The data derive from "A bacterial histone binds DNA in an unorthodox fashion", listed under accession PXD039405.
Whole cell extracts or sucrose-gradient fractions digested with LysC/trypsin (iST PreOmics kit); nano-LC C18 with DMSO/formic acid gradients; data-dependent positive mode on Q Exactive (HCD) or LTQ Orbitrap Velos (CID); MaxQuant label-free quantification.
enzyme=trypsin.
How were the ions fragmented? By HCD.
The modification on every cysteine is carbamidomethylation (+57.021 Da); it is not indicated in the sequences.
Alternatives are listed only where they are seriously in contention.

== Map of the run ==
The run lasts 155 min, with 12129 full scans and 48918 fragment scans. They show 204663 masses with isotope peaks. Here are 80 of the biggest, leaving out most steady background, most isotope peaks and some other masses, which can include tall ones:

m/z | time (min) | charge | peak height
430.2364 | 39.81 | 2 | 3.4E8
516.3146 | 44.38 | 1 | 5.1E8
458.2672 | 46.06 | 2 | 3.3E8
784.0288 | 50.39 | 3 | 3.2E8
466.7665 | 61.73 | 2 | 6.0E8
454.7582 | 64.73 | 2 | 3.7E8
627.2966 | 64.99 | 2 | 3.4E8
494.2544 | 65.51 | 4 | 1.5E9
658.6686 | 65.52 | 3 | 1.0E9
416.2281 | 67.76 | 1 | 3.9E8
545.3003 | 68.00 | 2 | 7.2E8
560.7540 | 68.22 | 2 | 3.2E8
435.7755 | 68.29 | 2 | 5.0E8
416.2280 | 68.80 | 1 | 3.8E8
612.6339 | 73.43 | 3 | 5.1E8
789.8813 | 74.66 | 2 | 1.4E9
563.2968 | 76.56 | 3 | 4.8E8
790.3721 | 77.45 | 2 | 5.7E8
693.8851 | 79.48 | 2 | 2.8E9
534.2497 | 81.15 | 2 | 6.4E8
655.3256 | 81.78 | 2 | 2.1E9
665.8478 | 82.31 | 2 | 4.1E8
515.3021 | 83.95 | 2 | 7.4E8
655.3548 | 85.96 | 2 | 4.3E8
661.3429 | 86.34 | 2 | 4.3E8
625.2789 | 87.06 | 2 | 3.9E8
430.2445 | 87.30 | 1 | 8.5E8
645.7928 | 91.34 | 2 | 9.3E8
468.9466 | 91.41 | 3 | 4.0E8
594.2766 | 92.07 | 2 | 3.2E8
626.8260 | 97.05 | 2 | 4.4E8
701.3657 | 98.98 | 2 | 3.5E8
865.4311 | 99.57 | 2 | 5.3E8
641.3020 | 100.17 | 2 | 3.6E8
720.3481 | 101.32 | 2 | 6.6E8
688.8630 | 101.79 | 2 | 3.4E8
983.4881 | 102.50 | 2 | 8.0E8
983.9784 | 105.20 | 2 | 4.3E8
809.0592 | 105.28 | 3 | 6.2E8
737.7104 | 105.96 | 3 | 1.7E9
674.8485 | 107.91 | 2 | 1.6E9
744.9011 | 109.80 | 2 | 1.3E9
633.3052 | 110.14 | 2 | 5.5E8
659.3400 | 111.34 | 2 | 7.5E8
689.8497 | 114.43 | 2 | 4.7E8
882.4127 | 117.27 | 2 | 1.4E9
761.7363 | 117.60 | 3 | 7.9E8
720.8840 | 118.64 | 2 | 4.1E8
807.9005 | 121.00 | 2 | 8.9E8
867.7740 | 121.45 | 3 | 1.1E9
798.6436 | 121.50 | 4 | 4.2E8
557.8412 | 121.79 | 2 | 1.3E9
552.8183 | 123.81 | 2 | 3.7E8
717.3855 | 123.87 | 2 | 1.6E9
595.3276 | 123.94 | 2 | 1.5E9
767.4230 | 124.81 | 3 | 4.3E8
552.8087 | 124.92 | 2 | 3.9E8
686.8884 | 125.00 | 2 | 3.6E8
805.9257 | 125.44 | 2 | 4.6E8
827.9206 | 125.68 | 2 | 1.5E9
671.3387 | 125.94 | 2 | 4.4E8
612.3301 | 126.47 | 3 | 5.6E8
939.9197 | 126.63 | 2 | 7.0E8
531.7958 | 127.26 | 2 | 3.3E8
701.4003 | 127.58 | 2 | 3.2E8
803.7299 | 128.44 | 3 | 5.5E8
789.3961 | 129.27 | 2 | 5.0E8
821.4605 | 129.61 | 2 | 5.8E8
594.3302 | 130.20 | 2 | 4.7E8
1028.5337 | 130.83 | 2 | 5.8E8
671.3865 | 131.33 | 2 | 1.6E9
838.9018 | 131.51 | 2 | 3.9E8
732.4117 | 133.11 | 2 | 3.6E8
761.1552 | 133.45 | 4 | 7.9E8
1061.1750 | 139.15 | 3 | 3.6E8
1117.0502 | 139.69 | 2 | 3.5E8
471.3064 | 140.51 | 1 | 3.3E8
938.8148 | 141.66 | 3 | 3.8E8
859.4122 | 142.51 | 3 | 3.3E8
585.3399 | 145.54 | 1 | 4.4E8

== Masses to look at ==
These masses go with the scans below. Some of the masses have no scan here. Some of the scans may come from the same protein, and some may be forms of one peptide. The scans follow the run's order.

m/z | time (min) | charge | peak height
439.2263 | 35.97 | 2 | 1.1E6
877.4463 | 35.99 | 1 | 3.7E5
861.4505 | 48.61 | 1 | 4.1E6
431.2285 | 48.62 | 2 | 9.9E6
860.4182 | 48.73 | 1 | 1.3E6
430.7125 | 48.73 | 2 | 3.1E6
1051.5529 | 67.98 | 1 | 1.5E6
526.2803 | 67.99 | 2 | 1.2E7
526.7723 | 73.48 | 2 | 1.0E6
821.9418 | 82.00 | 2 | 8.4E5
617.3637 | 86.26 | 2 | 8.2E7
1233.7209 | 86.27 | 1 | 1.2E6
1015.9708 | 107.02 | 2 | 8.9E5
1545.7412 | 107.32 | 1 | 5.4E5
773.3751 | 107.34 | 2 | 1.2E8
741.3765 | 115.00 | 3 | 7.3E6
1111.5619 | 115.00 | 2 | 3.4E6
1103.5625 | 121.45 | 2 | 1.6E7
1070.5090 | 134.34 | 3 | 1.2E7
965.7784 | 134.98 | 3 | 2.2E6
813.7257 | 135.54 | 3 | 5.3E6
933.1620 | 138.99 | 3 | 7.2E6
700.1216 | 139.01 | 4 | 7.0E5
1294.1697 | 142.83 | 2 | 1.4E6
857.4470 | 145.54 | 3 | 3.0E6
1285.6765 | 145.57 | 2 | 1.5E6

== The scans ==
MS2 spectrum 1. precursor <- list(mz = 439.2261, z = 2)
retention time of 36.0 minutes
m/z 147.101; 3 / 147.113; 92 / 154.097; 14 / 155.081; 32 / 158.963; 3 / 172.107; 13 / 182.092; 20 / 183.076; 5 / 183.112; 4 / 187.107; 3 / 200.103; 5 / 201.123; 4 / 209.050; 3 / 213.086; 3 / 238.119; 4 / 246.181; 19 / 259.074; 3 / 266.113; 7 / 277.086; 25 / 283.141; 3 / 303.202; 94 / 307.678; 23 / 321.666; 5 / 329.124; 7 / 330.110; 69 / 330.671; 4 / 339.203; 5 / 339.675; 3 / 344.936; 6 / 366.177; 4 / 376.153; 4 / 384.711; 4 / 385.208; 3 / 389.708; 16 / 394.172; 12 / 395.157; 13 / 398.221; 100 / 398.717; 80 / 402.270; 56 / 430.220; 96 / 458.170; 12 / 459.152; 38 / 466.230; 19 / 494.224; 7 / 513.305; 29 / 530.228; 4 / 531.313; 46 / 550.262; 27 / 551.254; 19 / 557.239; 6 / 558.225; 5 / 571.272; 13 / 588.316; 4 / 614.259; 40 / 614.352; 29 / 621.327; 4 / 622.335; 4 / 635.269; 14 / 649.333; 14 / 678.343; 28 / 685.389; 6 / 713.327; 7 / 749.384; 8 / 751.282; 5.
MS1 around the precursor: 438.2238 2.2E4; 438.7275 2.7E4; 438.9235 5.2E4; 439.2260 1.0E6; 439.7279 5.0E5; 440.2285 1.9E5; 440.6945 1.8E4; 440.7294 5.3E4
ID: QAM[Oxidation]EVGVK (confident, 99%)
From: Aconitate hydratase A (leuC, Q6MJJ3)
Identified fragments:
m/z 147.101; 3 n/a / 147.113; 92 y1+ / 154.097; 14 n/a / 155.081; 32 n/a / 158.963; 3 n/a / 172.107; 13 a2+ / 182.092; 20 b2-H2O+ / 183.076; 5 b2-NH3+ / 183.112; 4 n/a / 187.107; 3 n/a / 200.103; 5 b2+ / 201.123; 4 n/a / 209.050; 3 n/a / 213.086; 3 n/a / 238.119; 4 n/a / 246.181; 19 y2+ / 259.074; 3 int(M[Oxidation]E-H2O) / 266.113; 7 n/a / 277.086; 25 int(M[Oxidation]E) / 283.141; 3 b3-CH4SO+ / 303.202; 94 y3+ / 307.678; 23 y6-CH4SO++ / 321.666; 5 n/a / 329.124; 7 b3-H2O+ / 330.110; 69 b3-NH3+ / 330.671; 4 y6-H2O++ / 339.203; 5 n/a / 339.675; 3 y6++ / 344.936; 6 n/a / 366.177; 4 n/a / 376.153; 4 int(M[Oxidation]EV) / 384.711; 4 n/a / 385.208; 3 int(EVGV) / 389.708; 16 n/a / 394.172; 12 n/a / 395.157; 13 n/a / 398.221; 100 n/a / 398.717; 80 n/a / 402.270; 56 y4+ / 430.220; 96 parent-H2O++ / 458.170; 12 b4-H2O+ / 459.152; 38 b4-NH3+ / 466.230; 19 n/a / 494.224; 7 n/a / 513.305; 29 y5-H2O+ / 530.228; 4 n/a / 531.313; 46 y5+ / 550.262; 27 n/a / 551.254; 19 n/a / 557.239; 6 b5-H2O+ / 558.225; 5 b5-NH3+ / 571.272; 13 n/a / 588.316; 4 n/a / 614.259; 40 b6-H2O+ / 614.352; 29 y6-CH4SO+ / 621.327; 4 n/a / 622.335; 4 n/a / 635.269; 14 n/a / 649.333; 14 n/a / 678.343; 28 y6+ / 685.389; 6 y7-CH4SO+ / 713.327; 7 b7-H2O+ / 749.384; 8 y7+ / 751.282; 5 n/a.

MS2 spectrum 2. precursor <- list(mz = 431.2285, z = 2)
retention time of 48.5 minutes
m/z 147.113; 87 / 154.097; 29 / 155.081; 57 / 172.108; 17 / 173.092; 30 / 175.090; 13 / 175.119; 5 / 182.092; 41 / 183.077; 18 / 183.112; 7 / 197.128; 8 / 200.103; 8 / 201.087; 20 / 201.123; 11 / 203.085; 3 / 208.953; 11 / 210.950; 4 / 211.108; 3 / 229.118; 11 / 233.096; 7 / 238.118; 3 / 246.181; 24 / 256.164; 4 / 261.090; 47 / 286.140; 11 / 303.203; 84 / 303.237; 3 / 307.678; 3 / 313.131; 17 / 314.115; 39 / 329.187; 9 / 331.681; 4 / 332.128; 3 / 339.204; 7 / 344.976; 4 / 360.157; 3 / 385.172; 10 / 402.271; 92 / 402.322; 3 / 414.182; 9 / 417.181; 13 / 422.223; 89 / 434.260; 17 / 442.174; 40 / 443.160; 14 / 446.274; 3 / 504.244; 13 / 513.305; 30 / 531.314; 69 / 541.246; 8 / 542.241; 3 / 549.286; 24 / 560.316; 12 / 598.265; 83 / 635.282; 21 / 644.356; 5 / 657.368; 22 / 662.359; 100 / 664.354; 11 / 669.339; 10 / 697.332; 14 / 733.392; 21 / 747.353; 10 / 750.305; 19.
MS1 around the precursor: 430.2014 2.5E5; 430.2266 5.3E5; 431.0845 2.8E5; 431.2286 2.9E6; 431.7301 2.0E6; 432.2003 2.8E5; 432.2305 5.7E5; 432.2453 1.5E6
Relative to scan 1, the neutral mass is about 16.00 Da lighter. Recurring here: scan 1's b2+, y1+, y2+, y3+, y4+ and y5+. Moved by the same mass, divided by the ion's charge: that scan's y6+ to 662.359, y6++ to 331.681, y7+ to 733.392.
ID: QAMEVGVK (confident, 99%)
From: Aconitate hydratase A (leuC, Q6MJJ3)
Identified fragments:
m/z 147.113; 87 y1+ / 154.097; 29 n/a / 155.081; 57 n/a / 172.108; 17 a2+ / 173.092; 30 n/a / 175.090; 13 int(AM-CO) / 175.119; 5 n/a / 182.092; 41 b2-H2O+ / 183.077; 18 b2-NH3+ / 183.112; 7 n/a / 197.128; 8 n/a / 200.103; 8 b2+ / 201.087; 20 n/a / 201.123; 11 int(EV-CO) / 203.085; 3 int(AM) / 208.953; 11 n/a / 210.950; 4 n/a / 211.108; 3 int(EV-H2O) / 229.118; 11 int(EV) / 233.096; 7 int(ME-CO) / 238.118; 3 n/a / 246.181; 24 y2+ / 256.164; 4 int(VGV) / 261.090; 47 int(ME) / 286.140; 11 int(EVG) / 303.203; 84 y3+ / 303.237; 3 n/a / 307.678; 3 n/a / 313.131; 17 b3-H2O+ / 314.115; 39 b3-NH3+ / 329.187; 9 n/a / 331.681; 4 y6++ / 332.128; 3 int(AME) / 339.204; 7 n/a / 344.976; 4 n/a / 360.157; 3 int(MEV) / 385.172; 10 n/a / 402.271; 92 y4+ / 402.322; 3 n/a / 414.182; 9 n/a / 417.181; 13 int(MEVG) / 422.223; 89 parent-H2O++ / 434.260; 17 n/a / 442.174; 40 b4-H2O+ / 443.160; 14 b4-NH3+ / 446.274; 3 n/a / 504.244; 13 n/a / 513.305; 30 y5-H2O+ / 531.314; 69 y5+ / 541.246; 8 b5-H2O+ / 542.241; 3 n/a / 549.286; 24 n/a / 560.316; 12 n/a / 598.265; 83 b6-H2O+ / 635.282; 21 n/a / 644.356; 5 n/a / 657.368; 22 n/a / 662.359; 100 y6+ / 664.354; 11 n/a / 669.339; 10 n/a / 697.332; 14 b7-H2O+ / 733.392; 21 y7+ / 747.353; 10 n/a / 750.305; 19 n/a.

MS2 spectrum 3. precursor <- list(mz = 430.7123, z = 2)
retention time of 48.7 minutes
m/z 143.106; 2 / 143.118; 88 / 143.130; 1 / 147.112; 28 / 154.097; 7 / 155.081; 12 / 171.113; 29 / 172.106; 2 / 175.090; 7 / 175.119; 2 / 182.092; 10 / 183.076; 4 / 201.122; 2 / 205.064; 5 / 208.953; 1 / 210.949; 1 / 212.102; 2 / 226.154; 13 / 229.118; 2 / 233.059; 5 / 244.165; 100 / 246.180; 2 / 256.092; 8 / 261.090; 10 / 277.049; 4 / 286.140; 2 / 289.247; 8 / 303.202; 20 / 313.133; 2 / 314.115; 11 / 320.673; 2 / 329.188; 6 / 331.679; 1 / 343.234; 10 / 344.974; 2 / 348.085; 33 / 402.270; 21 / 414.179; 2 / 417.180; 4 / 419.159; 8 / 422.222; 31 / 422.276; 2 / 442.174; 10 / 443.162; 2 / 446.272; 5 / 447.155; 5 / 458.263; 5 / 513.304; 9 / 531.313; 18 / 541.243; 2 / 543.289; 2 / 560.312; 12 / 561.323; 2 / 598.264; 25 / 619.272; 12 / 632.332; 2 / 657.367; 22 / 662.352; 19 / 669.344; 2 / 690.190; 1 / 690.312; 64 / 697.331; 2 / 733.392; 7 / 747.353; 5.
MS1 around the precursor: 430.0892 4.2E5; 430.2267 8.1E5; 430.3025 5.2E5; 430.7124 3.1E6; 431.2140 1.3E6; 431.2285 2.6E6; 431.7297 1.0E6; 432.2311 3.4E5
Compared with scan 1, this peptide measures about 17.03 Da lighter. Recurring here: that scan's y1+, y2+, y3+, y4+ and y5+. Moved by the same mass: that scan's b2+ to 183.076.
ID: [Gln->pyro-Glu]-QAM[Oxidation]EVGVK (confident, 99%)
From: Aconitate hydratase A (leuC, Q6MJJ3)
Identified fragments:
m/z 143.106; 2 n/a / 143.118; 88 n/a / 143.130; 1 n/a / 147.112; 28 y1+ / 154.097; 7 n/a / 155.081; 12 a2+ / 171.113; 29 n/a / 172.106; 2 n/a / 175.090; 7 n/a / 175.119; 2 n/a / 182.092; 10 n/a / 183.076; 4 b2+ / 201.122; 2 n/a / 205.064; 5 n/a / 208.953; 1 n/a / 210.949; 1 n/a / 212.102; 2 n/a / 226.154; 13 n/a / 229.118; 2 n/a / 233.059; 5 n/a / 244.165; 100 n/a / 246.180; 2 y2+ / 256.092; 8 n/a / 261.090; 10 n/a / 277.049; 4 n/a / 286.140; 2 n/a / 289.247; 8 n/a / 303.202; 20 y3+ / 313.133; 2 n/a / 314.115; 11 n/a / 320.673; 2 n/a / 329.188; 6 n/a / 331.679; 1 n/a / 343.234; 10 n/a / 344.974; 2 n/a / 348.085; 33 n/a / 402.270; 21 y4+ / 414.179; 2 n/a / 417.180; 4 n/a / 419.159; 8 n/a / 422.222; 31 n/a / 422.276; 2 n/a / 442.174; 10 n/a / 443.162; 2 n/a / 446.272; 5 n/a / 447.155; 5 n/a / 458.263; 5 n/a / 513.304; 9 y5-H2O+ / 531.313; 18 y5+ / 541.243; 2 n/a / 543.289; 2 n/a / 560.312; 12 n/a / 561.323; 2 n/a / 598.264; 25 n/a / 619.272; 12 n/a / 632.332; 2 n/a / 657.367; 22 n/a / 662.352; 19 n/a / 669.344; 2 n/a / 690.190; 1 n/a / 690.312; 64 n/a / 697.331; 2 n/a / 733.392; 7 n/a / 747.353; 5 n/a.

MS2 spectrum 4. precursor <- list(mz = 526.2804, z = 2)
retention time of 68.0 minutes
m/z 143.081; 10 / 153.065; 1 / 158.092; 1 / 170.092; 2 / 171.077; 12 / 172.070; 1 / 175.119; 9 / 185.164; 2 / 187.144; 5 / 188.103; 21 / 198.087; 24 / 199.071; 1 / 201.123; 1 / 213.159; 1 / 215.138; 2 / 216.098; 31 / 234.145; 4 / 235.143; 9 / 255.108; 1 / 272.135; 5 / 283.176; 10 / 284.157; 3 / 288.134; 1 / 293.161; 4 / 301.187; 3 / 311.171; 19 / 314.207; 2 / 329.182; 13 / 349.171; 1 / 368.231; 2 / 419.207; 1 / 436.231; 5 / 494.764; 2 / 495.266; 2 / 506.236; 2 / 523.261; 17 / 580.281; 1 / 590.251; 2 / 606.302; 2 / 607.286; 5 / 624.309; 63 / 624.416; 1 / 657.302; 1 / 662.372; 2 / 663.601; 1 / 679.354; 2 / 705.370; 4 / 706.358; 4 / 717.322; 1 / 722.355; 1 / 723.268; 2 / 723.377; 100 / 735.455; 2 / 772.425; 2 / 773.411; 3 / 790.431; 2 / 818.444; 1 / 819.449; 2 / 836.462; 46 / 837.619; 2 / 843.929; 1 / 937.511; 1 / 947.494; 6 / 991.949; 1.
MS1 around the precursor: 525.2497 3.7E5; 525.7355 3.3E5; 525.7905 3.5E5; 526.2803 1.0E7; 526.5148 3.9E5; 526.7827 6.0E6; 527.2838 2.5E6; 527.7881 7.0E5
ID: NTIVTSFNR (confident, 99%)
From: Aconitate hydratase A (leuC, Q6MJJ3)
Identified fragments:
m/z 143.081; 10 n/a / 153.065; 1 n/a / 158.092; 1 y1-NH3+ / 170.092; 2 n/a / 171.077; 12 n/a / 172.070; 1 n/a / 175.119; 9 y1+ / 185.164; 2 int(IV-CO) / 187.144; 5 int(TI-CO) / 188.103; 21 a2+ / 198.087; 24 b2-H2O+ / 199.071; 1 b2-NH3+ / 201.123; 1 int(VT) / 213.159; 1 int(IV) / 215.138; 2 int(TI) / 216.098; 31 b2+ / 234.145; 4 n/a / 235.143; 9 n/a / 255.108; 1 n/a / 272.135; 5 y2-NH3+ / 283.176; 10 n/a / 284.157; 3 n/a / 288.134; 1 n/a / 293.161; 4 n/a / 301.187; 3 a3+ / 311.171; 19 b3-H2O+ / 314.207; 2 int(TIV) / 329.182; 13 b3+ / 349.171; 1 n/a / 368.231; 2 n/a / 419.207; 1 y3-NH3+ / 436.231; 5 y3+ / 494.764; 2 n/a / 495.266; 2 n/a / 506.236; 2 y4-NH3+ / 523.261; 17 y4+ / 580.281; 1 n/a / 590.251; 2 n/a / 606.302; 2 y5-H2O+ / 607.286; 5 y5-NH3+ / 624.309; 63 y5+ / 624.416; 1 n/a / 657.302; 1 n/a / 662.372; 2 n/a / 663.601; 1 n/a / 679.354; 2 n/a / 705.370; 4 y6-H2O+ / 706.358; 4 y6-NH3+ / 717.322; 1 n/a / 722.355; 1 n/a / 723.268; 2 n/a / 723.377; 100 y6+ / 735.455; 2 n/a / 772.425; 2 n/a / 773.411; 3 n/a / 790.431; 2 n/a / 818.444; 1 y7-H2O+ / 819.449; 2 n/a / 836.462; 46 y7+ / 837.619; 2 n/a / 843.929; 1 n/a / 937.511; 1 y8+ / 947.494; 6 n/a / 991.949; 1 n/a.

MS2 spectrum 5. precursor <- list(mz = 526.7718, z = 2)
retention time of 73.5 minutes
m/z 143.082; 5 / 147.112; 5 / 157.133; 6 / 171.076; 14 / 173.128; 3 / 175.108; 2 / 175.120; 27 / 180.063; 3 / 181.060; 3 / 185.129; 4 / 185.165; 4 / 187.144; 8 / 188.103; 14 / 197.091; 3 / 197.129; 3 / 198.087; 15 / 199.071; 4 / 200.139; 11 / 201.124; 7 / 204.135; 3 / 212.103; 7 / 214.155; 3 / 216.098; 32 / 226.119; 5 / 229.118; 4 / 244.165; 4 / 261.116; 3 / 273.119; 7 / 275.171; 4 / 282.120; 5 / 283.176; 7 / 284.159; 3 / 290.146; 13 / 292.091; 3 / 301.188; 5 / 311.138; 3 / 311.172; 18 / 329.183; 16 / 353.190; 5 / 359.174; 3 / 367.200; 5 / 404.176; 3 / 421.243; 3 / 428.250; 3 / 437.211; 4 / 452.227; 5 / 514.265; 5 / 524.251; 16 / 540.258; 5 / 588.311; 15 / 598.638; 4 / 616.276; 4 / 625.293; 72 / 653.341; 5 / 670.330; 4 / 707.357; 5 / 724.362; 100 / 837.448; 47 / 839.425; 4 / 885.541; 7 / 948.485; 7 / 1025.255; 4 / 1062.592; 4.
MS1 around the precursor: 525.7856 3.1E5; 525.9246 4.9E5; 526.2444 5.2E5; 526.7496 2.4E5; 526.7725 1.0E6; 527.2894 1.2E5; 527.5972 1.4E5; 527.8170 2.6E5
Against scan 4, this peptide measures about 0.98 Da heavier. Shared peaks include that scan's b2+, b3+ and y1+. Shifted by that mass: that scan's y3+ to 437.211, y4+ to 524.251, y5+ to 625.293, y6+ to 724.362, y7+ to 837.448.
ID: NTIVTSFN[Deamidated]R (confident, 99%)
From: Aconitate hydratase A (leuC, Q6MJJ3)
Identified fragments:
m/z 143.082; 5 n/a / 147.112; 5 n/a / 157.133; 6 n/a / 171.076; 14 n/a / 173.128; 3 int(VT-CO) / 175.108; 2 n/a / 175.120; 27 y1+ / 180.063; 3 n/a / 181.060; 3 n/a / 185.129; 4 n/a / 185.165; 4 n/a / 187.144; 8 n/a / 188.103; 14 a2+ / 197.091; 3 n/a / 197.129; 3 n/a / 198.087; 15 b2-H2O+ / 199.071; 4 b2-NH3+ / 200.139; 11 n/a / 201.124; 7 int(VT) / 204.135; 3 n/a / 212.103; 7 n/a / 214.155; 3 n/a / 216.098; 32 b2+ / 226.119; 5 n/a / 229.118; 4 n/a / 244.165; 4 n/a / 261.116; 3 n/a / 273.119; 7 y2-NH3+ / 275.171; 4 n/a / 282.120; 5 n/a / 283.176; 7 n/a / 284.159; 3 n/a / 290.146; 13 y2+ / 292.091; 3 n/a / 301.188; 5 a3+ / 311.138; 3 n/a / 311.172; 18 b3-H2O+ / 329.183; 16 b3+ / 353.190; 5 n/a / 359.174; 3 n/a / 367.200; 5 n/a / 404.176; 3 n/a / 421.243; 3 n/a / 428.250; 3 b4+ / 437.211; 4 y3+ / 452.227; 5 n/a / 514.265; 5 n/a / 524.251; 16 y4+ / 540.258; 5 n/a / 588.311; 15 n/a / 598.638; 4 n/a / 616.276; 4 n/a / 625.293; 72 y5+ / 653.341; 5 n/a / 670.330; 4 n/a / 707.357; 5 n/a / 724.362; 100 y6+ / 837.448; 47 y7+ / 839.425; 4 n/a / 885.541; 7 n/a / 948.485; 7 n/a / 1025.255; 4 n/a / 1062.592; 4 n/a.

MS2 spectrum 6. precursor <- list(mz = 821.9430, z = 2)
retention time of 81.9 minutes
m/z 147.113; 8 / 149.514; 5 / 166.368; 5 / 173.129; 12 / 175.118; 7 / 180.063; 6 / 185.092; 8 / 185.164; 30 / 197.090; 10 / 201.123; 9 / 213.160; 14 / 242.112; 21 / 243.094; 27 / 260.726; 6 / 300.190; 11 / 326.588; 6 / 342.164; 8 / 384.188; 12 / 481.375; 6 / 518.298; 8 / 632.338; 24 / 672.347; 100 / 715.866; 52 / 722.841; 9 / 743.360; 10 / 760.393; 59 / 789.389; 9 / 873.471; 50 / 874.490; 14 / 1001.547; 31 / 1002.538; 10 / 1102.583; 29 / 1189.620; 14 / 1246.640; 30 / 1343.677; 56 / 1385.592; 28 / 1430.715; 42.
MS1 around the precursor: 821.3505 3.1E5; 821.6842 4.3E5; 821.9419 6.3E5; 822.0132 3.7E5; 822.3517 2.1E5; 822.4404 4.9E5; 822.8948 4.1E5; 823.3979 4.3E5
ID: LVSPGSTQIQNTIER (confident, 99%)
From: Aconitate hydratase A (leuC, Q6MJJ3)
Identified fragments:
m/z 147.113; 8 n/a / 149.514; 5 n/a / 166.368; 5 n/a / 173.129; 12 n/a / 175.118; 7 y1+ / 180.063; 6 n/a / 185.092; 8 int(SP) / 185.164; 30 a2+ / 197.090; 10 n/a / 201.123; 9 n/a / 213.160; 14 b2+ / 242.112; 21 int(SPG) / 243.094; 27 n/a / 260.726; 6 n/a / 300.190; 11 b3+ / 326.588; 6 n/a / 342.164; 8 n/a / 384.188; 12 n/a / 481.375; 6 n/a / 518.298; 8 y4+ / 632.338; 24 y5+ / 672.347; 100 y12++ / 715.866; 52 y13++ / 722.841; 9 n/a / 743.360; 10 y6-NH3+ / 760.393; 59 y6+ / 789.389; 9 n/a / 873.471; 50 y7+ / 874.490; 14 n/a / 1001.547; 31 y8+ / 1002.538; 10 n/a / 1102.583; 29 y9+ / 1189.620; 14 y10+ / 1246.640; 30 y11+ / 1343.677; 56 y12+ / 1385.592; 28 n/a / 1430.715; 42 y13+.

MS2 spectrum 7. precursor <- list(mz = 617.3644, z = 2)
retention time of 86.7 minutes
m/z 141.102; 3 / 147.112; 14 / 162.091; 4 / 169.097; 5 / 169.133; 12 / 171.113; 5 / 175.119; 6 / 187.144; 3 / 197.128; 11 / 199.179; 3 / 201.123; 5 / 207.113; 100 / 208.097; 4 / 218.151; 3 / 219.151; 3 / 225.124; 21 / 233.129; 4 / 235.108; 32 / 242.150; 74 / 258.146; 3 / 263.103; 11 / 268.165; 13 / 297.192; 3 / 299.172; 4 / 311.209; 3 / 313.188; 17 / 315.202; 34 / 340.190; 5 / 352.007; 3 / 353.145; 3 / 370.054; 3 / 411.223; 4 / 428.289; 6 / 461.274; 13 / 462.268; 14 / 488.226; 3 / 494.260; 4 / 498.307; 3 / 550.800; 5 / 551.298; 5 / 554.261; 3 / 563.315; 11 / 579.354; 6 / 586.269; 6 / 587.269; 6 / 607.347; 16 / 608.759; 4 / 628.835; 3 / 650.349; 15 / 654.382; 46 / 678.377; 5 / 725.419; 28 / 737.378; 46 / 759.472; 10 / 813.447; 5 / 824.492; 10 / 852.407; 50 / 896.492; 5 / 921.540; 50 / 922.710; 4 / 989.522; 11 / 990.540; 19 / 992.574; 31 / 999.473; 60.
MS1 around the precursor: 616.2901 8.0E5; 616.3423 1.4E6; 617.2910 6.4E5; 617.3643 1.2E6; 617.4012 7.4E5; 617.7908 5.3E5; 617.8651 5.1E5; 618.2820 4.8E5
ID: LQAPVAPELPAK (confident, 99%)
From: Aconitate hydratase A (leuC, Q6MJJ3)
Identified fragments:
m/z 141.102; 3 n/a / 147.112; 14 y1+ / 162.091; 4 n/a / 169.097; 5 n/a / 169.133; 12 n/a / 171.113; 5 n/a / 175.119; 6 n/a / 187.144; 3 n/a / 197.128; 11 n/a / 199.179; 3 n/a / 201.123; 5 y2-NH3+ / 207.113; 100 n/a / 208.097; 4 n/a / 218.151; 3 y2+ / 219.151; 3 n/a / 225.124; 21 b2-NH3+ / 233.129; 4 n/a / 235.108; 32 n/a / 242.150; 74 b2+ / 258.146; 3 n/a / 263.103; 11 n/a / 268.165; 13 int(APV) / 297.192; 3 y3-H2O+ / 299.172; 4 n/a / 311.209; 3 n/a / 313.188; 17 b3+ / 315.202; 34 y3+ / 340.190; 5 n/a / 352.007; 3 n/a / 353.145; 3 n/a / 370.054; 3 n/a / 411.223; 4 int(APEL) / 428.289; 6 y4+ / 461.274; 13 y9++ / 462.268; 14 n/a / 488.226; 3 n/a / 494.260; 4 int(PVAPE) / 498.307; 3 n/a / 550.800; 5 n/a / 551.298; 5 n/a / 554.261; 3 n/a / 563.315; 11 b6-NH3+ / 579.354; 6 n/a / 586.269; 6 n/a / 587.269; 6 n/a / 607.347; 16 int(PVAPEL) / 608.759; 4 n/a / 628.835; 3 n/a / 650.349; 15 n/a / 654.382; 46 y6+ / 678.377; 5 n/a / 725.419; 28 y7+ / 737.378; 46 n/a / 759.472; 10 n/a / 813.447; 5 n/a / 824.492; 10 y8+ / 852.407; 50 n/a / 896.492; 5 n/a / 921.540; 50 y9+ / 922.710; 4 n/a / 989.522; 11 n/a / 990.540; 19 n/a / 992.574; 31 y10+ / 999.473; 60 n/a.
Probable second peptide in the scan: SFFDSSTSVTR (2+, m/z 617.29): y1+ 175.119, b2+ 235.108, y4+ 462.268, y6+ 650.349, y7+ 737.378, y8+ 852.407, y9+ 999.473

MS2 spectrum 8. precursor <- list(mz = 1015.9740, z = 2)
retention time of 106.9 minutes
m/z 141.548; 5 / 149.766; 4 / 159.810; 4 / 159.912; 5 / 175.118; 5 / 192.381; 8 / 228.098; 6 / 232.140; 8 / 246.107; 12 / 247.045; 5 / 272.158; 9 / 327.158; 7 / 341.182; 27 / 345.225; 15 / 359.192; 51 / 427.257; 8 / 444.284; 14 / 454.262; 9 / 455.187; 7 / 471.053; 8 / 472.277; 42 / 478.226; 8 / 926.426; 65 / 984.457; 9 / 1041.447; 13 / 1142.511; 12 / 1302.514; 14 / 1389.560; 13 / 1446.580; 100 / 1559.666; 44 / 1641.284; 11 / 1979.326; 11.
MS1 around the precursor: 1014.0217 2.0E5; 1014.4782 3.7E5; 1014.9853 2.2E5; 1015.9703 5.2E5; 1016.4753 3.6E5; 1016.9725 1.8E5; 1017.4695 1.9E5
ID: ISSALIGSCTN[Deamidated]SSYEDIGR (confident, 99%)
From: Aconitate hydratase A (leuC, Q6MJJ3)
Identified fragments:
m/z 141.548; 5 n/a / 149.766; 4 n/a / 159.810; 4 n/a / 159.912; 5 n/a / 175.118; 5 y1+ / 192.381; 8 n/a / 228.098; 6 int(SSA-H2O) / 232.140; 8 y2+ / 246.107; 12 int(SSA) / 247.045; 5 n/a / 272.158; 9 int(SAL) / 327.158; 7 n/a / 341.182; 27 b4-H2O+ / 345.225; 15 y3+ / 359.192; 51 b4+ / 427.257; 8 n/a / 444.284; 14 a5+ / 454.262; 9 b5-H2O+ / 455.187; 7 n/a / 471.053; 8 n/a / 472.277; 42 b5+ / 478.226; 8 n/a / 926.426; 65 y8+ / 984.457; 9 n/a / 1041.447; 13 y9+ / 1142.511; 12 y10+ / 1302.514; 14 y11+ / 1389.560; 13 y12+ / 1446.580; 100 y13+ / 1559.666; 44 y14+ / 1641.284; 11 n/a / 1979.326; 11 n/a.

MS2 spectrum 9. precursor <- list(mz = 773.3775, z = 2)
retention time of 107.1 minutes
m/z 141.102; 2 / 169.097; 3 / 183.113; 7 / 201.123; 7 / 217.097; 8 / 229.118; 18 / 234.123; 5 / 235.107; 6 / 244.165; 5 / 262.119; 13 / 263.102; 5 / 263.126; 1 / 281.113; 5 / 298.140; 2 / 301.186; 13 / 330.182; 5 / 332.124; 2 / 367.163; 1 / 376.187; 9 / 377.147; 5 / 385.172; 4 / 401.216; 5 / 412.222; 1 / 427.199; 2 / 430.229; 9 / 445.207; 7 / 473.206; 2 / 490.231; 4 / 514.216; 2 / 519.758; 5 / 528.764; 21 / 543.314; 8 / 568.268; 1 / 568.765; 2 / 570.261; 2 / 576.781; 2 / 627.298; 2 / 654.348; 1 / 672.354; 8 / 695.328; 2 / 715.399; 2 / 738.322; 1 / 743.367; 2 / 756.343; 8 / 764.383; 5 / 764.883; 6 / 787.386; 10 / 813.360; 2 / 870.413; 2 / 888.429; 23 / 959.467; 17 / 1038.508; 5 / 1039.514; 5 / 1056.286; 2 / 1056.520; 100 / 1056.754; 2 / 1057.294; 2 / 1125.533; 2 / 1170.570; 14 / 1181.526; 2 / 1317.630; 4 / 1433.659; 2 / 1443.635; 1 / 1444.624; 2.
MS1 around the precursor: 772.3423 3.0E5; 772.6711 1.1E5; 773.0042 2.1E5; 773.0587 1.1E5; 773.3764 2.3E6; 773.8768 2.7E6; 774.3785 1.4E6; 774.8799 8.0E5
ID: LDFNPATDELEGPK (confident, 99%)
From: Aconitate hydratase A (leuC, Q6MJJ3)
Identified fragments:
m/z 141.102; 2 int(PA-CO) / 169.097; 3 int(PA) / 183.113; 7 n/a / 201.123; 7 a2+ / 217.097; 8 n/a / 229.118; 18 b2+ / 234.123; 5 int(FN-CO) / 235.107; 6 int(DF-CO) / 244.165; 5 y2+ / 262.119; 13 int(FN) / 263.102; 5 int(DF) / 263.126; 1 n/a / 281.113; 5 n/a / 298.140; 2 n/a / 301.186; 13 y3+ / 330.182; 5 n/a / 332.124; 2 n/a / 367.163; 1 n/a / 376.187; 9 b3+ / 377.147; 5 int(DFN) / 385.172; 4 int(PATD) / 401.216; 5 n/a / 412.222; 1 y4-H2O+ / 427.199; 2 n/a / 430.229; 9 y4+ / 445.207; 7 n/a / 473.206; 2 b4-NH3+ / 490.231; 4 b4+ / 514.216; 2 int(PATDE) / 519.758; 5 y10-H2O++ / 528.764; 21 y10++ / 543.314; 8 y5+ / 568.268; 1 n/a / 568.765; 2 n/a / 570.261; 2 b5-NH3+ / 576.781; 2 y11-H2O++ / 627.298; 2 int(PATDEL) / 654.348; 1 y6-H2O+ / 672.354; 8 y6+ / 695.328; 2 n/a / 715.399; 2 n/a / 738.322; 1 n/a / 743.367; 2 n/a / 756.343; 8 n/a / 764.383; 5 n/a / 764.883; 6 n/a / 787.386; 10 y7+ / 813.360; 2 n/a / 870.413; 2 y8-H2O+ / 888.429; 23 y8+ / 959.467; 17 y9+ / 1038.508; 5 y10-H2O+ / 1039.514; 5 y10-H2O+ isotope / 1056.286; 2 n/a / 1056.520; 100 y10+ / 1056.754; 2 n/a / 1057.294; 2 n/a / 1125.533; 2 n/a / 1170.570; 14 y11+ / 1181.526; 2 n/a / 1317.630; 4 y12+ / 1433.659; 2 n/a / 1443.635; 1 n/a / 1444.624; 2 n/a.

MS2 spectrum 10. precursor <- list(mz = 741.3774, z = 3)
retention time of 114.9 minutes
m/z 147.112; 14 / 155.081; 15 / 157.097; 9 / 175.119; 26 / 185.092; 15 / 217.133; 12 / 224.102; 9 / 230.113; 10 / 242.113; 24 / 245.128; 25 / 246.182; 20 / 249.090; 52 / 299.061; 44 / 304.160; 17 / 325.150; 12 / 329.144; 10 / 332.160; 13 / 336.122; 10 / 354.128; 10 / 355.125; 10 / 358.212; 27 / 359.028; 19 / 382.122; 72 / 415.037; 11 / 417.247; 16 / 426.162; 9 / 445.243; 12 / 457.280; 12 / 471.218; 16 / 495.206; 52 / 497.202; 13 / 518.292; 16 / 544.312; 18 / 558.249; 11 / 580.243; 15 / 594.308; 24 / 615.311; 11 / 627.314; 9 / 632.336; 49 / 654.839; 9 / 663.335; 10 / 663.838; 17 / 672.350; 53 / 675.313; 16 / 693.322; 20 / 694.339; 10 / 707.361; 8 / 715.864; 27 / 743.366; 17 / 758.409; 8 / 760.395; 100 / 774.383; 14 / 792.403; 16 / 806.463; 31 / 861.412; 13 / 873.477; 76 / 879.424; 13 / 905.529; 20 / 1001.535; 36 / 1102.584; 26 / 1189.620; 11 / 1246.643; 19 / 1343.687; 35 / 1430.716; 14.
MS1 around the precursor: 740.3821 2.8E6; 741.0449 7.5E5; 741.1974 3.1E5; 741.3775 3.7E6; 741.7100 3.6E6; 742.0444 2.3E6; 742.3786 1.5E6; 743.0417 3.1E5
Relative to scan 6, this peptide measures about 579.24 Da heavier. The peaks in common include that scan's y8+, y9+, y10+, y11+, y12+, y12++, y13+ and y13++. Shifted by that mass: scan 6's b2+ to 792.403 (b7+ here), b3+ to 879.424 (b8+ here).
ID: M[Oxidation]TSPFLVSPGSTQIQNTIER (confident, 99%)
From: Aconitate hydratase A (leuC, Q6MJJ3)
Identified fragments:
m/z 147.112; 14 n/a / 155.081; 15 int(PG) / 157.097; 9 n/a / 175.119; 26 y1+ / 185.092; 15 b2-CH4SO+ / 217.133; 12 int(PF-CO) / 224.102; 9 int(SPG-H2O) / 230.113; 10 int(TQ) / 242.113; 24 int(SPG) / 245.128; 25 int(PF) / 246.182; 20 n/a / 249.090; 52 b2+ / 299.061; 44 n/a / 304.160; 17 y2+ / 325.150; 12 n/a / 329.144; 10 int(SPGS) / 332.160; 13 int(SPF) / 336.122; 10 b3+ / 354.128; 10 n/a / 355.125; 10 n/a / 358.212; 27 int(PFL) / 359.028; 19 n/a / 382.122; 72 n/a / 415.037; 11 n/a / 417.247; 16 y3+ / 426.162; 9 n/a / 445.243; 12 int(SPFL) / 457.280; 12 int(PFLV) / 471.218; 16 int(PGSTQ) / 495.206; 52 n/a / 497.202; 13 n/a / 518.292; 16 y4+ / 544.312; 18 int(PFLVS) / 558.249; 11 n/a / 580.243; 15 b5+ / 594.308; 24 n/a / 615.311; 11 y5-NH3+ / 627.314; 9 n/a / 632.336; 49 y5+ / 654.839; 9 n/a / 663.335; 10 y12-H2O++ / 663.838; 17 y12-NH3++ / 672.350; 53 y12++ / 675.313; 16 b6-H2O+ / 693.322; 20 b6+ / 694.339; 10 n/a / 707.361; 8 n/a / 715.864; 27 y13++ / 743.366; 17 y6-NH3+ / 758.409; 8 n/a / 760.395; 100 y6+ / 774.383; 14 b7-H2O+ / 792.403; 16 b7+ / 806.463; 31 n/a / 861.412; 13 b8-H2O+ / 873.477; 76 y7+ / 879.424; 13 b8+ / 905.529; 20 n/a / 1001.535; 36 y8+ / 1102.584; 26 y9+ / 1189.620; 11 y10+ / 1246.643; 19 y11+ / 1343.687; 35 y12+ / 1430.716; 14 y13+.

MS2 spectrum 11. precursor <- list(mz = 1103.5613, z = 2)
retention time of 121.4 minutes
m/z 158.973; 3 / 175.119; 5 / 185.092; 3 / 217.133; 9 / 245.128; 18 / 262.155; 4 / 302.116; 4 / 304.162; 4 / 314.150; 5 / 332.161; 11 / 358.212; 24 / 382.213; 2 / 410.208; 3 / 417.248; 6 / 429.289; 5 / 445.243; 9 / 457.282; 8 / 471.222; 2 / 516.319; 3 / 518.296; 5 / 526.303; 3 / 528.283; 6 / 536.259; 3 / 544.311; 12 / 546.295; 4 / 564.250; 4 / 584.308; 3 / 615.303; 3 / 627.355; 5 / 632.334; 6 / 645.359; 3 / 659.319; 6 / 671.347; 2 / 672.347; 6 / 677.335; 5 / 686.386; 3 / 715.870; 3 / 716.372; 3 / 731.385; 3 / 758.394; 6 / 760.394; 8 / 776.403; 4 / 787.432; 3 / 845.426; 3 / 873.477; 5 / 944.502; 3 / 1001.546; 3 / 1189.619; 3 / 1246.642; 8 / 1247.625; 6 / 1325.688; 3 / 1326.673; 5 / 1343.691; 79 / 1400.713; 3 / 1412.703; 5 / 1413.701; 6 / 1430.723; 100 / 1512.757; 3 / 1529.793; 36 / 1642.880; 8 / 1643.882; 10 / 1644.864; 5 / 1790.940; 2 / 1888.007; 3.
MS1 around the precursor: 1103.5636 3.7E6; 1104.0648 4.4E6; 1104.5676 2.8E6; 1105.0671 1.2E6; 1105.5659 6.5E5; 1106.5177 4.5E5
Relative to scan 10, this peptide measures about 16.00 Da lighter. Shared peaks include scan 10's y7+, y8+, y10+, y11+, y12+, y12++, y13+ and y13++. Shifted by that mass: scan 10's b5+ to 564.250, b6+ to 677.335, b7+ to 776.403.
ID: MTSPFLVSPGSTQIQNTIER (confident, 99%)
From: Aconitate hydratase A (leuC, Q6MJJ3)
Identified fragments:
m/z 158.973; 3 n/a / 175.119; 5 y1+ / 185.092; 3 int(SP) / 217.133; 9 int(PF-CO) / 245.128; 18 int(PF) / 262.155; 4 n/a / 302.116; 4 b3-H2O+ / 304.162; 4 y2+ / 314.150; 5 int(SPF-H2O) / 332.161; 11 int(SPF) / 358.212; 24 int(PFL) / 382.213; 2 n/a / 410.208; 3 n/a / 417.248; 6 y3+ / 429.289; 5 n/a / 445.243; 9 int(SPFL) / 457.282; 8 int(PFLV) / 471.222; 2 int(PGSTQ) / 516.319; 3 n/a / 518.296; 5 y4+ / 526.303; 3 n/a / 528.283; 6 n/a / 536.259; 3 a5+ / 544.311; 12 int(PFLVS) / 546.295; 4 n/a / 564.250; 4 b5+ / 584.308; 3 int(PGSTQI) / 615.303; 3 y5-NH3+ / 627.355; 5 n/a / 632.334; 6 y5+ / 645.359; 3 n/a / 659.319; 6 b6-H2O+ / 671.347; 2 n/a / 672.347; 6 y12++ / 677.335; 5 b6+ / 686.386; 3 n/a / 715.870; 3 y13++ / 716.372; 3 y13++ isotope / 731.385; 3 n/a / 758.394; 6 b7-H2O+ / 760.394; 8 y6+ / 776.403; 4 b7+ / 787.432; 3 n/a / 845.426; 3 b8-H2O+ / 873.477; 5 y7+ / 944.502; 3 n/a / 1001.546; 3 y8+ / 1189.619; 3 y10+ / 1246.642; 8 y11+ / 1247.625; 6 n/a / 1325.688; 3 y12-H2O+ / 1326.673; 5 y12-NH3+ / 1343.691; 79 y12+ / 1400.713; 3 n/a / 1412.703; 5 y13-H2O+ / 1413.701; 6 y13-NH3+ / 1430.723; 100 y13+ / 1512.757; 3 y14-NH3+ / 1529.793; 36 y14+ / 1642.880; 8 y15+ / 1643.882; 10 y15+ isotope / 1644.864; 5 n/a / 1790.940; 2 n/a / 1888.007; 3 n/a.

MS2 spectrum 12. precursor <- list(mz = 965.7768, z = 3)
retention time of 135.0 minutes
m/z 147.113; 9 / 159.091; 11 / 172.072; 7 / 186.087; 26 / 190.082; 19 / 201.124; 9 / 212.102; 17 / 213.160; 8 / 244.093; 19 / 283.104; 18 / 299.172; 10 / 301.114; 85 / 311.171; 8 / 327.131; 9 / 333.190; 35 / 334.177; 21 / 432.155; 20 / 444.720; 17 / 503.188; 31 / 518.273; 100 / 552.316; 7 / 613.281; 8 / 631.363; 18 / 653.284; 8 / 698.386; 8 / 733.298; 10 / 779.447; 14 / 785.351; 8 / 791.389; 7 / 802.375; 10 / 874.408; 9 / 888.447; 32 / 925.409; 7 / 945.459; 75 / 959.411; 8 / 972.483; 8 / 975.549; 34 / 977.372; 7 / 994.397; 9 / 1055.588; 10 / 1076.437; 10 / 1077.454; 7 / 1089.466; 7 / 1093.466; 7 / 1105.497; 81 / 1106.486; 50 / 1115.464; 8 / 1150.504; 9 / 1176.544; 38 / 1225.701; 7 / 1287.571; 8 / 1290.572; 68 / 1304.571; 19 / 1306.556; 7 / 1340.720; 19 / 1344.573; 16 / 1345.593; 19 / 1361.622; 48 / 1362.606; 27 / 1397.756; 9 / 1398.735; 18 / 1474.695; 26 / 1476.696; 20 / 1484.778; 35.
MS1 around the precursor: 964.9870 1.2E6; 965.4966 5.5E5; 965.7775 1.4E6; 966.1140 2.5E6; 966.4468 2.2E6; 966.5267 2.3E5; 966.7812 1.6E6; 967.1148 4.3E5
ID: DGQMATFNEVGATVLANACGPCIGQWK (confident, 99%)
From: Aconitate hydratase A (leuC, Q6MJJ3)
Identified fragments:
m/z 147.113; 9 y1+ / 159.091; 11 imm. W / 172.072; 7 n/a / 186.087; 26 int(GQ) / 190.082; 19 n/a / 201.124; 9 int(TV) / 212.102; 17 n/a / 213.160; 8 int(VL) / 244.093; 19 int(NE) / 283.104; 18 b3-H2O+ / 299.172; 10 int(LAN) / 301.114; 85 b3+ / 311.171; 8 n/a / 327.131; 9 n/a / 333.190; 35 y2+ / 334.177; 21 n/a / 432.155; 20 b4+ / 444.720; 17 y7++ / 503.188; 31 b5+ / 518.273; 100 y4+ / 552.316; 7 n/a / 613.281; 8 n/a / 631.363; 18 y5+ / 653.284; 8 n/a / 698.386; 8 n/a / 733.298; 10 b7-H2O+ / 779.447; 14 n/a / 785.351; 8 n/a / 791.389; 7 y6+ / 802.375; 10 n/a / 874.408; 9 n/a / 888.447; 32 y7+ / 925.409; 7 n/a / 945.459; 75 y8+ / 959.411; 8 n/a / 972.483; 8 n/a / 975.549; 34 n/a / 977.372; 7 b9-NH3+ / 994.397; 9 b9+ / 1055.588; 10 n/a / 1076.437; 10 b10-NH3+ / 1077.454; 7 n/a / 1089.466; 7 n/a / 1093.466; 7 b10+ / 1105.497; 81 y9+ / 1106.486; 50 n/a / 1115.464; 8 n/a / 1150.504; 9 b11+ / 1176.544; 38 y10+ / 1225.701; 7 n/a / 1287.571; 8 n/a / 1290.572; 68 y11+ / 1304.571; 19 b13-H2O+ / 1306.556; 7 n/a / 1340.720; 19 n/a / 1344.573; 16 y12-NH3+ / 1345.593; 19 n/a / 1361.622; 48 y12+ / 1362.606; 27 n/a / 1397.756; 9 n/a / 1398.735; 18 n/a / 1474.695; 26 y13+ / 1476.696; 20 n/a / 1484.778; 35 n/a.

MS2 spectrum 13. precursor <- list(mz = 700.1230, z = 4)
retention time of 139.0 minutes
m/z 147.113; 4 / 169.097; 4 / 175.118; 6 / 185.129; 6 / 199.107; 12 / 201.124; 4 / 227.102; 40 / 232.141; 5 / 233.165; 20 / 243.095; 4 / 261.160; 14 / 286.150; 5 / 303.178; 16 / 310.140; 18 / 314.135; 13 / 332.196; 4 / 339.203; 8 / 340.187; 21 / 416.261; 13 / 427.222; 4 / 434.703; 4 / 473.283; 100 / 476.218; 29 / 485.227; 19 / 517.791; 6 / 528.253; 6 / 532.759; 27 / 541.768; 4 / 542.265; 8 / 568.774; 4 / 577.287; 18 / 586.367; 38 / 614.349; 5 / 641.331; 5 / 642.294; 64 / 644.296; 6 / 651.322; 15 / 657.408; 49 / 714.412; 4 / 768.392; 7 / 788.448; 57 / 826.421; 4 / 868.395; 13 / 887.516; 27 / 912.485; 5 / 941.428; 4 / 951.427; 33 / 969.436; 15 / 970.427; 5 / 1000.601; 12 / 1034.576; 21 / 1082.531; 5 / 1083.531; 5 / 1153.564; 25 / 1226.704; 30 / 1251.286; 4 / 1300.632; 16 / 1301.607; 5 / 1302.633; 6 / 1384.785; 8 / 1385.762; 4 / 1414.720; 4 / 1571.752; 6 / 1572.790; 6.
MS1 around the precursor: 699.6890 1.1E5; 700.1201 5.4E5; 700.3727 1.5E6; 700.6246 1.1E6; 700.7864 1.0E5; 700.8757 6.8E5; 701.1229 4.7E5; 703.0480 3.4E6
ID: ARNDANPETLAFIASPEIVMALGLAGR (confident, 99%)
From: Aconitate hydratase A (leuC, Q6MJJ3)
Identified fragments:
m/z 147.113; 4 n/a / 169.097; 4 n/a / 175.118; 6 y1+ / 185.129; 6 int(LA) / 199.107; 12 int(PE-CO) / 201.124; 4 n/a / 227.102; 40 int(PE) / 232.141; 5 y2+ / 233.165; 20 int(FI-CO) / 243.095; 4 n/a / 261.160; 14 int(FI) / 286.150; 5 y3-NH3+ / 303.178; 16 y3+ / 310.140; 18 n/a / 314.135; 13 int(SPE) / 332.196; 4 int(LAF) / 339.203; 8 n/a / 340.187; 21 int(PEI) / 416.261; 13 y4+ / 427.222; 4 int(SPEI) / 434.703; 4 b8++ / 473.283; 100 y5+ / 476.218; 29 b9-H2O++ / 485.227; 19 b9++ / 517.791; 6 n/a / 528.253; 6 b5+ / 532.759; 27 b10-H2O++ / 541.768; 4 b10++ / 542.265; 8 n/a / 568.774; 4 b11-NH3++ / 577.287; 18 b11++ / 586.367; 38 y6+ / 614.349; 5 n/a / 641.331; 5 int(PEIVMA) / 642.294; 64 b6+ / 644.296; 6 n/a / 651.322; 15 n/a / 657.408; 49 y7+ / 714.412; 4 n/a / 768.392; 7 n/a / 788.448; 57 y8+ / 826.421; 4 b16-NH3++ / 868.395; 13 b8+ / 887.516; 27 y9+ / 912.485; 5 n/a / 941.428; 4 n/a / 951.427; 33 b9-H2O+ / 969.436; 15 b9+ / 970.427; 5 n/a / 1000.601; 12 y10+ / 1034.576; 21 n/a / 1082.531; 5 b10+ / 1083.531; 5 b10+ isotope / 1153.564; 25 b11+ / 1226.704; 30 y12+ / 1251.286; 4 n/a / 1300.632; 16 b12+ / 1301.607; 5 n/a / 1302.633; 6 n/a / 1384.785; 8 y14+ / 1385.762; 4 n/a / 1414.720; 4 n/a / 1571.752; 6 n/a / 1572.790; 6 n/a.

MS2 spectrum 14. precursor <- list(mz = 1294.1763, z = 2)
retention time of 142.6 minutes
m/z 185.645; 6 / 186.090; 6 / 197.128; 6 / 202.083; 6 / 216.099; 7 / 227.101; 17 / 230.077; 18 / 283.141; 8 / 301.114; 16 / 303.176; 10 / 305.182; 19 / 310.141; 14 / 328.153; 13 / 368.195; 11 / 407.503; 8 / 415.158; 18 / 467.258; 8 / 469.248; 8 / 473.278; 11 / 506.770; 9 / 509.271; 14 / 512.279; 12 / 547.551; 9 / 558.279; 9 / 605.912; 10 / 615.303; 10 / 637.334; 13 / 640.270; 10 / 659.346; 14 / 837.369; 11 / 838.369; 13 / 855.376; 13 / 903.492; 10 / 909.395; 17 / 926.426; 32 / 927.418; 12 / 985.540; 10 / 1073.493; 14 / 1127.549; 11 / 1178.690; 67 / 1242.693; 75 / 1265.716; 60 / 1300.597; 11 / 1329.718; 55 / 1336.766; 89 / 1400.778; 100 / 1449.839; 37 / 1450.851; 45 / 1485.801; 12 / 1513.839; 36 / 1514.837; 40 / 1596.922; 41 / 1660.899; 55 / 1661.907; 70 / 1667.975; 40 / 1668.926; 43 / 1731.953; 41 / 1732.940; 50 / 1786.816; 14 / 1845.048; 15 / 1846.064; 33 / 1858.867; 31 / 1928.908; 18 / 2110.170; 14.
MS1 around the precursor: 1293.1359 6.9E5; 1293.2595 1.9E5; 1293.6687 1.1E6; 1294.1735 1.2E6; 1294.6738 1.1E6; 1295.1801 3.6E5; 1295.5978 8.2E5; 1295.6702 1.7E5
ID: NDANPETLAFIASPEIVM[Oxidation]ALGLAGR via the M+1 peak (fairly confident, 90%)
From: Aconitate hydratase A (leuC, Q6MJJ3)
Identified fragments:
m/z 185.645; 6 n/a / 186.090; 6 n/a / 197.128; 6 n/a / 202.083; 6 a2+ / 216.099; 7 n/a / 227.101; 17 n/a / 230.077; 18 b2+ / 283.141; 8 int(ANP) / 301.114; 16 b3+ / 303.176; 10 y3+ / 305.182; 19 n/a / 310.141; 14 int(PET-H2O) / 328.153; 13 int(PET) / 368.195; 11 n/a / 407.503; 8 n/a / 415.158; 18 b4+ / 467.258; 8 n/a / 469.248; 8 n/a / 473.278; 11 y5+ / 506.770; 9 n/a / 509.271; 14 n/a / 512.279; 12 n/a / 547.551; 9 n/a / 558.279; 9 n/a / 605.912; 10 n/a / 615.303; 10 n/a / 637.334; 13 n/a / 640.270; 10 n/a / 659.346; 14 n/a / 837.369; 11 b8-H2O+ / 838.369; 13 b8-NH3+ / 855.376; 13 b8+ / 903.492; 10 y9+ / 909.395; 17 b9-NH3+ / 926.426; 32 b9+ / 927.418; 12 n/a / 985.540; 10 n/a / 1073.493; 14 b10+ / 1127.549; 11 n/a / 1178.690; 67 y12-CH4SO+ / 1242.693; 75 y12+ / 1265.716; 60 y13-CH4SO+ / 1300.597; 11 n/a / 1329.718; 55 y13+ / 1336.766; 89 y14-CH4SO+ / 1400.778; 100 y14+ / 1449.839; 37 y15-CH4SO+ / 1450.851; 45 y15-CH4SO+ isotope / 1485.801; 12 n/a / 1513.839; 36 y15+ / 1514.837; 40 y15+ isotope / 1596.922; 41 n/a / 1660.899; 55 y16+ / 1661.907; 70 y16+ isotope / 1667.975; 40 n/a / 1668.926; 43 n/a / 1731.953; 41 y17+ / 1732.940; 50 n/a / 1786.816; 14 n/a / 1845.048; 15 y18+ / 1846.064; 33 y18+ isotope / 1858.867; 31 n/a / 1928.908; 18 n/a / 2110.170; 14 n/a.

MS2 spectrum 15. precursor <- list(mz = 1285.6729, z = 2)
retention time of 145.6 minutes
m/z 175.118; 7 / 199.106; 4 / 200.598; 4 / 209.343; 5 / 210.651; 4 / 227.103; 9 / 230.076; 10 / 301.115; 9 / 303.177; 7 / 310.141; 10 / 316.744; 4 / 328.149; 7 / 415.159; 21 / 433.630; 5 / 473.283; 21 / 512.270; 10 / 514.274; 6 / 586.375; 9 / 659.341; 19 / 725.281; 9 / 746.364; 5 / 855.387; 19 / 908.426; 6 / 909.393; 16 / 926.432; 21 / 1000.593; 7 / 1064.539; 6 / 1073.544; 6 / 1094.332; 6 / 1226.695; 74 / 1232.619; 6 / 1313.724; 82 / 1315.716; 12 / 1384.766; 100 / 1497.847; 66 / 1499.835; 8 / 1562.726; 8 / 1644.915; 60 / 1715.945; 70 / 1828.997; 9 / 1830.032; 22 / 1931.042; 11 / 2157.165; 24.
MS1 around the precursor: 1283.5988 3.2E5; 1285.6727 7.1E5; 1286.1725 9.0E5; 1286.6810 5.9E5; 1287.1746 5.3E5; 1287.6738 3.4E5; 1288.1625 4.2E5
Compared with scan 13, this peptide measures about 227.13 Da lighter. Recurring here: scan 13's y1+, y3+, y5+, y6+, y10+, y12+ and y14+. Shifted by that mass: that scan's b5+ to 301.115 (b3+ here), b6+ to 415.159 (b4+ here), b10+ to 855.387 (b8+ here), b11+ to 926.432 (b9+ here).
ID: NDANPETLAFIASPEIVMALGLAGR (confident, 99%)
From: Aconitate hydratase A (leuC, Q6MJJ3)
Identified fragments:
m/z 175.118; 7 y1+ / 199.106; 4 int(PE-CO) / 200.598; 4 n/a / 209.343; 5 n/a / 210.651; 4 n/a / 227.103; 9 int(PE) / 230.076; 10 b2+ / 301.115; 9 b3+ / 303.177; 7 y3+ / 310.141; 10 int(PET-H2O) / 316.744; 4 n/a / 328.149; 7 int(PET) / 415.159; 21 b4+ / 433.630; 5 n/a / 473.283; 21 y5+ / 512.270; 10 int(PETLA) / 514.274; 6 n/a / 586.375; 9 y6+ / 659.341; 19 int(PETLAF) / 725.281; 9 b7-NH3+ / 746.364; 5 n/a / 855.387; 19 b8+ / 908.426; 6 b9-H2O+ / 909.393; 16 b9-NH3+ / 926.432; 21 b9+ / 1000.593; 7 y10+ / 1064.539; 6 n/a / 1073.544; 6 n/a / 1094.332; 6 n/a / 1226.695; 74 y12+ / 1232.619; 6 n/a / 1313.724; 82 y13+ / 1315.716; 12 n/a / 1384.766; 100 y14+ / 1497.847; 66 y15+ / 1499.835; 8 n/a / 1562.726; 8 n/a / 1644.915; 60 y16+ / 1715.945; 70 y17+ / 1828.997; 9 n/a / 1830.032; 22 n/a / 1931.042; 11 n/a / 2157.165; 24 n/a.

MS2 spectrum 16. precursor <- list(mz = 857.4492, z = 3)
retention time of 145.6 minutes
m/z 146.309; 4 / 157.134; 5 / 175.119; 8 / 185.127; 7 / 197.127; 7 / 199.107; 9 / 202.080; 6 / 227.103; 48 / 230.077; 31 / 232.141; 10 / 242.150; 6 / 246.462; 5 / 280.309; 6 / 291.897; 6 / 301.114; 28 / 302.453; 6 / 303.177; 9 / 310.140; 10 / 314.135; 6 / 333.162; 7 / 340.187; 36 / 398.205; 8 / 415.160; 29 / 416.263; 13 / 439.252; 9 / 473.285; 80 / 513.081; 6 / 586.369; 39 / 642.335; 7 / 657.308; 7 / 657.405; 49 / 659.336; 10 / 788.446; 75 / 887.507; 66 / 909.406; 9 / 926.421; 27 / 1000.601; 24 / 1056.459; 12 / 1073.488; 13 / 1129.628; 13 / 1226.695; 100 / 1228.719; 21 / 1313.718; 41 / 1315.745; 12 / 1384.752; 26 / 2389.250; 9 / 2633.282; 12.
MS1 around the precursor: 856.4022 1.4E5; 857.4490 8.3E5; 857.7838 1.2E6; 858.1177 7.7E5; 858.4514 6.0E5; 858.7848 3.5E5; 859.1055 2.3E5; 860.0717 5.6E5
Same neutral mass as scan 15, in a different charge state and at about the same time. The peaks in common include scan 15's y1+, y3+, y5+, y6+, y10+, y12+, y13+ and y14+.
ID: NDANPETLAFIASPEIVMALGLAGR (confident, 99%)
From: Aconitate hydratase A (leuC, Q6MJJ3)
Identified fragments:
m/z 146.309; 4 n/a / 157.134; 5 int(LA-CO) / 175.119; 8 y1+ / 185.127; 7 int(LA) / 197.127; 7 n/a / 199.107; 9 int(PE-CO) / 202.080; 6 a2+ / 227.103; 48 int(PE) / 230.077; 31 b2+ / 232.141; 10 y2+ / 242.150; 6 int(ALG) / 246.462; 5 n/a / 280.309; 6 n/a / 291.897; 6 n/a / 301.114; 28 b3+ / 302.453; 6 n/a / 303.177; 9 y3+ / 310.140; 10 n/a / 314.135; 6 int(SPE) / 333.162; 7 n/a / 340.187; 36 int(PEI) / 398.205; 8 n/a / 415.160; 29 b4+ / 416.263; 13 y4+ / 439.252; 9 int(PEIV) / 473.285; 80 y5+ / 513.081; 6 n/a / 586.369; 39 y6+ / 642.335; 7 n/a / 657.308; 7 n/a / 657.405; 49 y7+ / 659.336; 10 int(PETLAF) / 788.446; 75 y8+ / 887.507; 66 y9+ / 909.406; 9 b9-NH3+ / 926.421; 27 b9+ / 1000.601; 24 y10+ / 1056.459; 12 b10-NH3+ / 1073.488; 13 b10+ / 1129.628; 13 y11+ / 1226.695; 100 y12+ / 1228.719; 21 n/a / 1313.718; 41 y13+ / 1315.745; 12 n/a / 1384.752; 26 y14+ / 2389.250; 9 n/a / 2633.282; 12 n/a.

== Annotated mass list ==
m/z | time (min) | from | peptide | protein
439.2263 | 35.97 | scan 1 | QAM[Oxidation]EVGVK | leuC
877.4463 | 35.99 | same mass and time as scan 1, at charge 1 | QAM[Oxidation]EVGVK | leuC
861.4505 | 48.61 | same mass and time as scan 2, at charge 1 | QAMEVGVK | leuC
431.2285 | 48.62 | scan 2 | QAMEVGVK | leuC
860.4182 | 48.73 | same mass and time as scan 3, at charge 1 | [Gln->pyro-Glu]-QAM[Oxidation]EVGVK | leuC
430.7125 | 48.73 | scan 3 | [Gln->pyro-Glu]-QAM[Oxidation]EVGVK | leuC
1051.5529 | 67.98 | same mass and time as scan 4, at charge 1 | NTIVTSFNR | leuC
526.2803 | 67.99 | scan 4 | NTIVTSFNR | leuC
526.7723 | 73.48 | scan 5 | NTIVTSFN[Deamidated]R | leuC
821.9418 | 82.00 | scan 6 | LVSPGSTQIQNTIER | leuC
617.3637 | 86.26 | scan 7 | LQAPVAPELPAK | leuC
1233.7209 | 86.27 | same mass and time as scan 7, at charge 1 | LQAPVAPELPAK | leuC
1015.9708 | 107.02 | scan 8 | ISSALIGSCTN[Deamidated]SSYEDIGR | leuC
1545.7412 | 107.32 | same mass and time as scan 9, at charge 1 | LDFNPATDELEGPK | leuC
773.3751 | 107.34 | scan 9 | LDFNPATDELEGPK | leuC
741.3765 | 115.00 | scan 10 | M[Oxidation]TSPFLVSPGSTQIQNTIER | leuC
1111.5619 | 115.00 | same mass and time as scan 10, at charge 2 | M[Oxidation]TSPFLVSPGSTQIQNTIER | leuC
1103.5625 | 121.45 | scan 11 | MTSPFLVSPGSTQIQNTIER | leuC
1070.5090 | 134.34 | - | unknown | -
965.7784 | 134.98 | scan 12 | DGQMATFNEVGATVLANACGPCIGQWK | leuC
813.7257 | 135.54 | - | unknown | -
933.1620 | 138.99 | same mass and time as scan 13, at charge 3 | ARNDANPETLAFIASPEIVMALGLAGR | leuC
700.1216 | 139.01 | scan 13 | ARNDANPETLAFIASPEIVMALGLAGR | leuC
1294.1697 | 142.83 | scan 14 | NDANPETLAFIASPEIVM[Oxidation]ALGLAGR via the M+1 peak | leuC
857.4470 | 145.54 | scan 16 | NDANPETLAFIASPEIVMALGLAGR | leuC
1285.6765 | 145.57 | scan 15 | NDANPETLAFIASPEIVMALGLAGR | leuC

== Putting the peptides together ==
- Scans 1, 2, 3, 4, 5, 6, 7, 8, 9, 10, 11, 12, 13, 14, 15 and 16: 10 peptides of Aconitate hydratase A (leuC, Q6MJJ3). These scans cover residues 354-372, 379-433, 443-451, 455-495 and 500-511 of its 752 residues.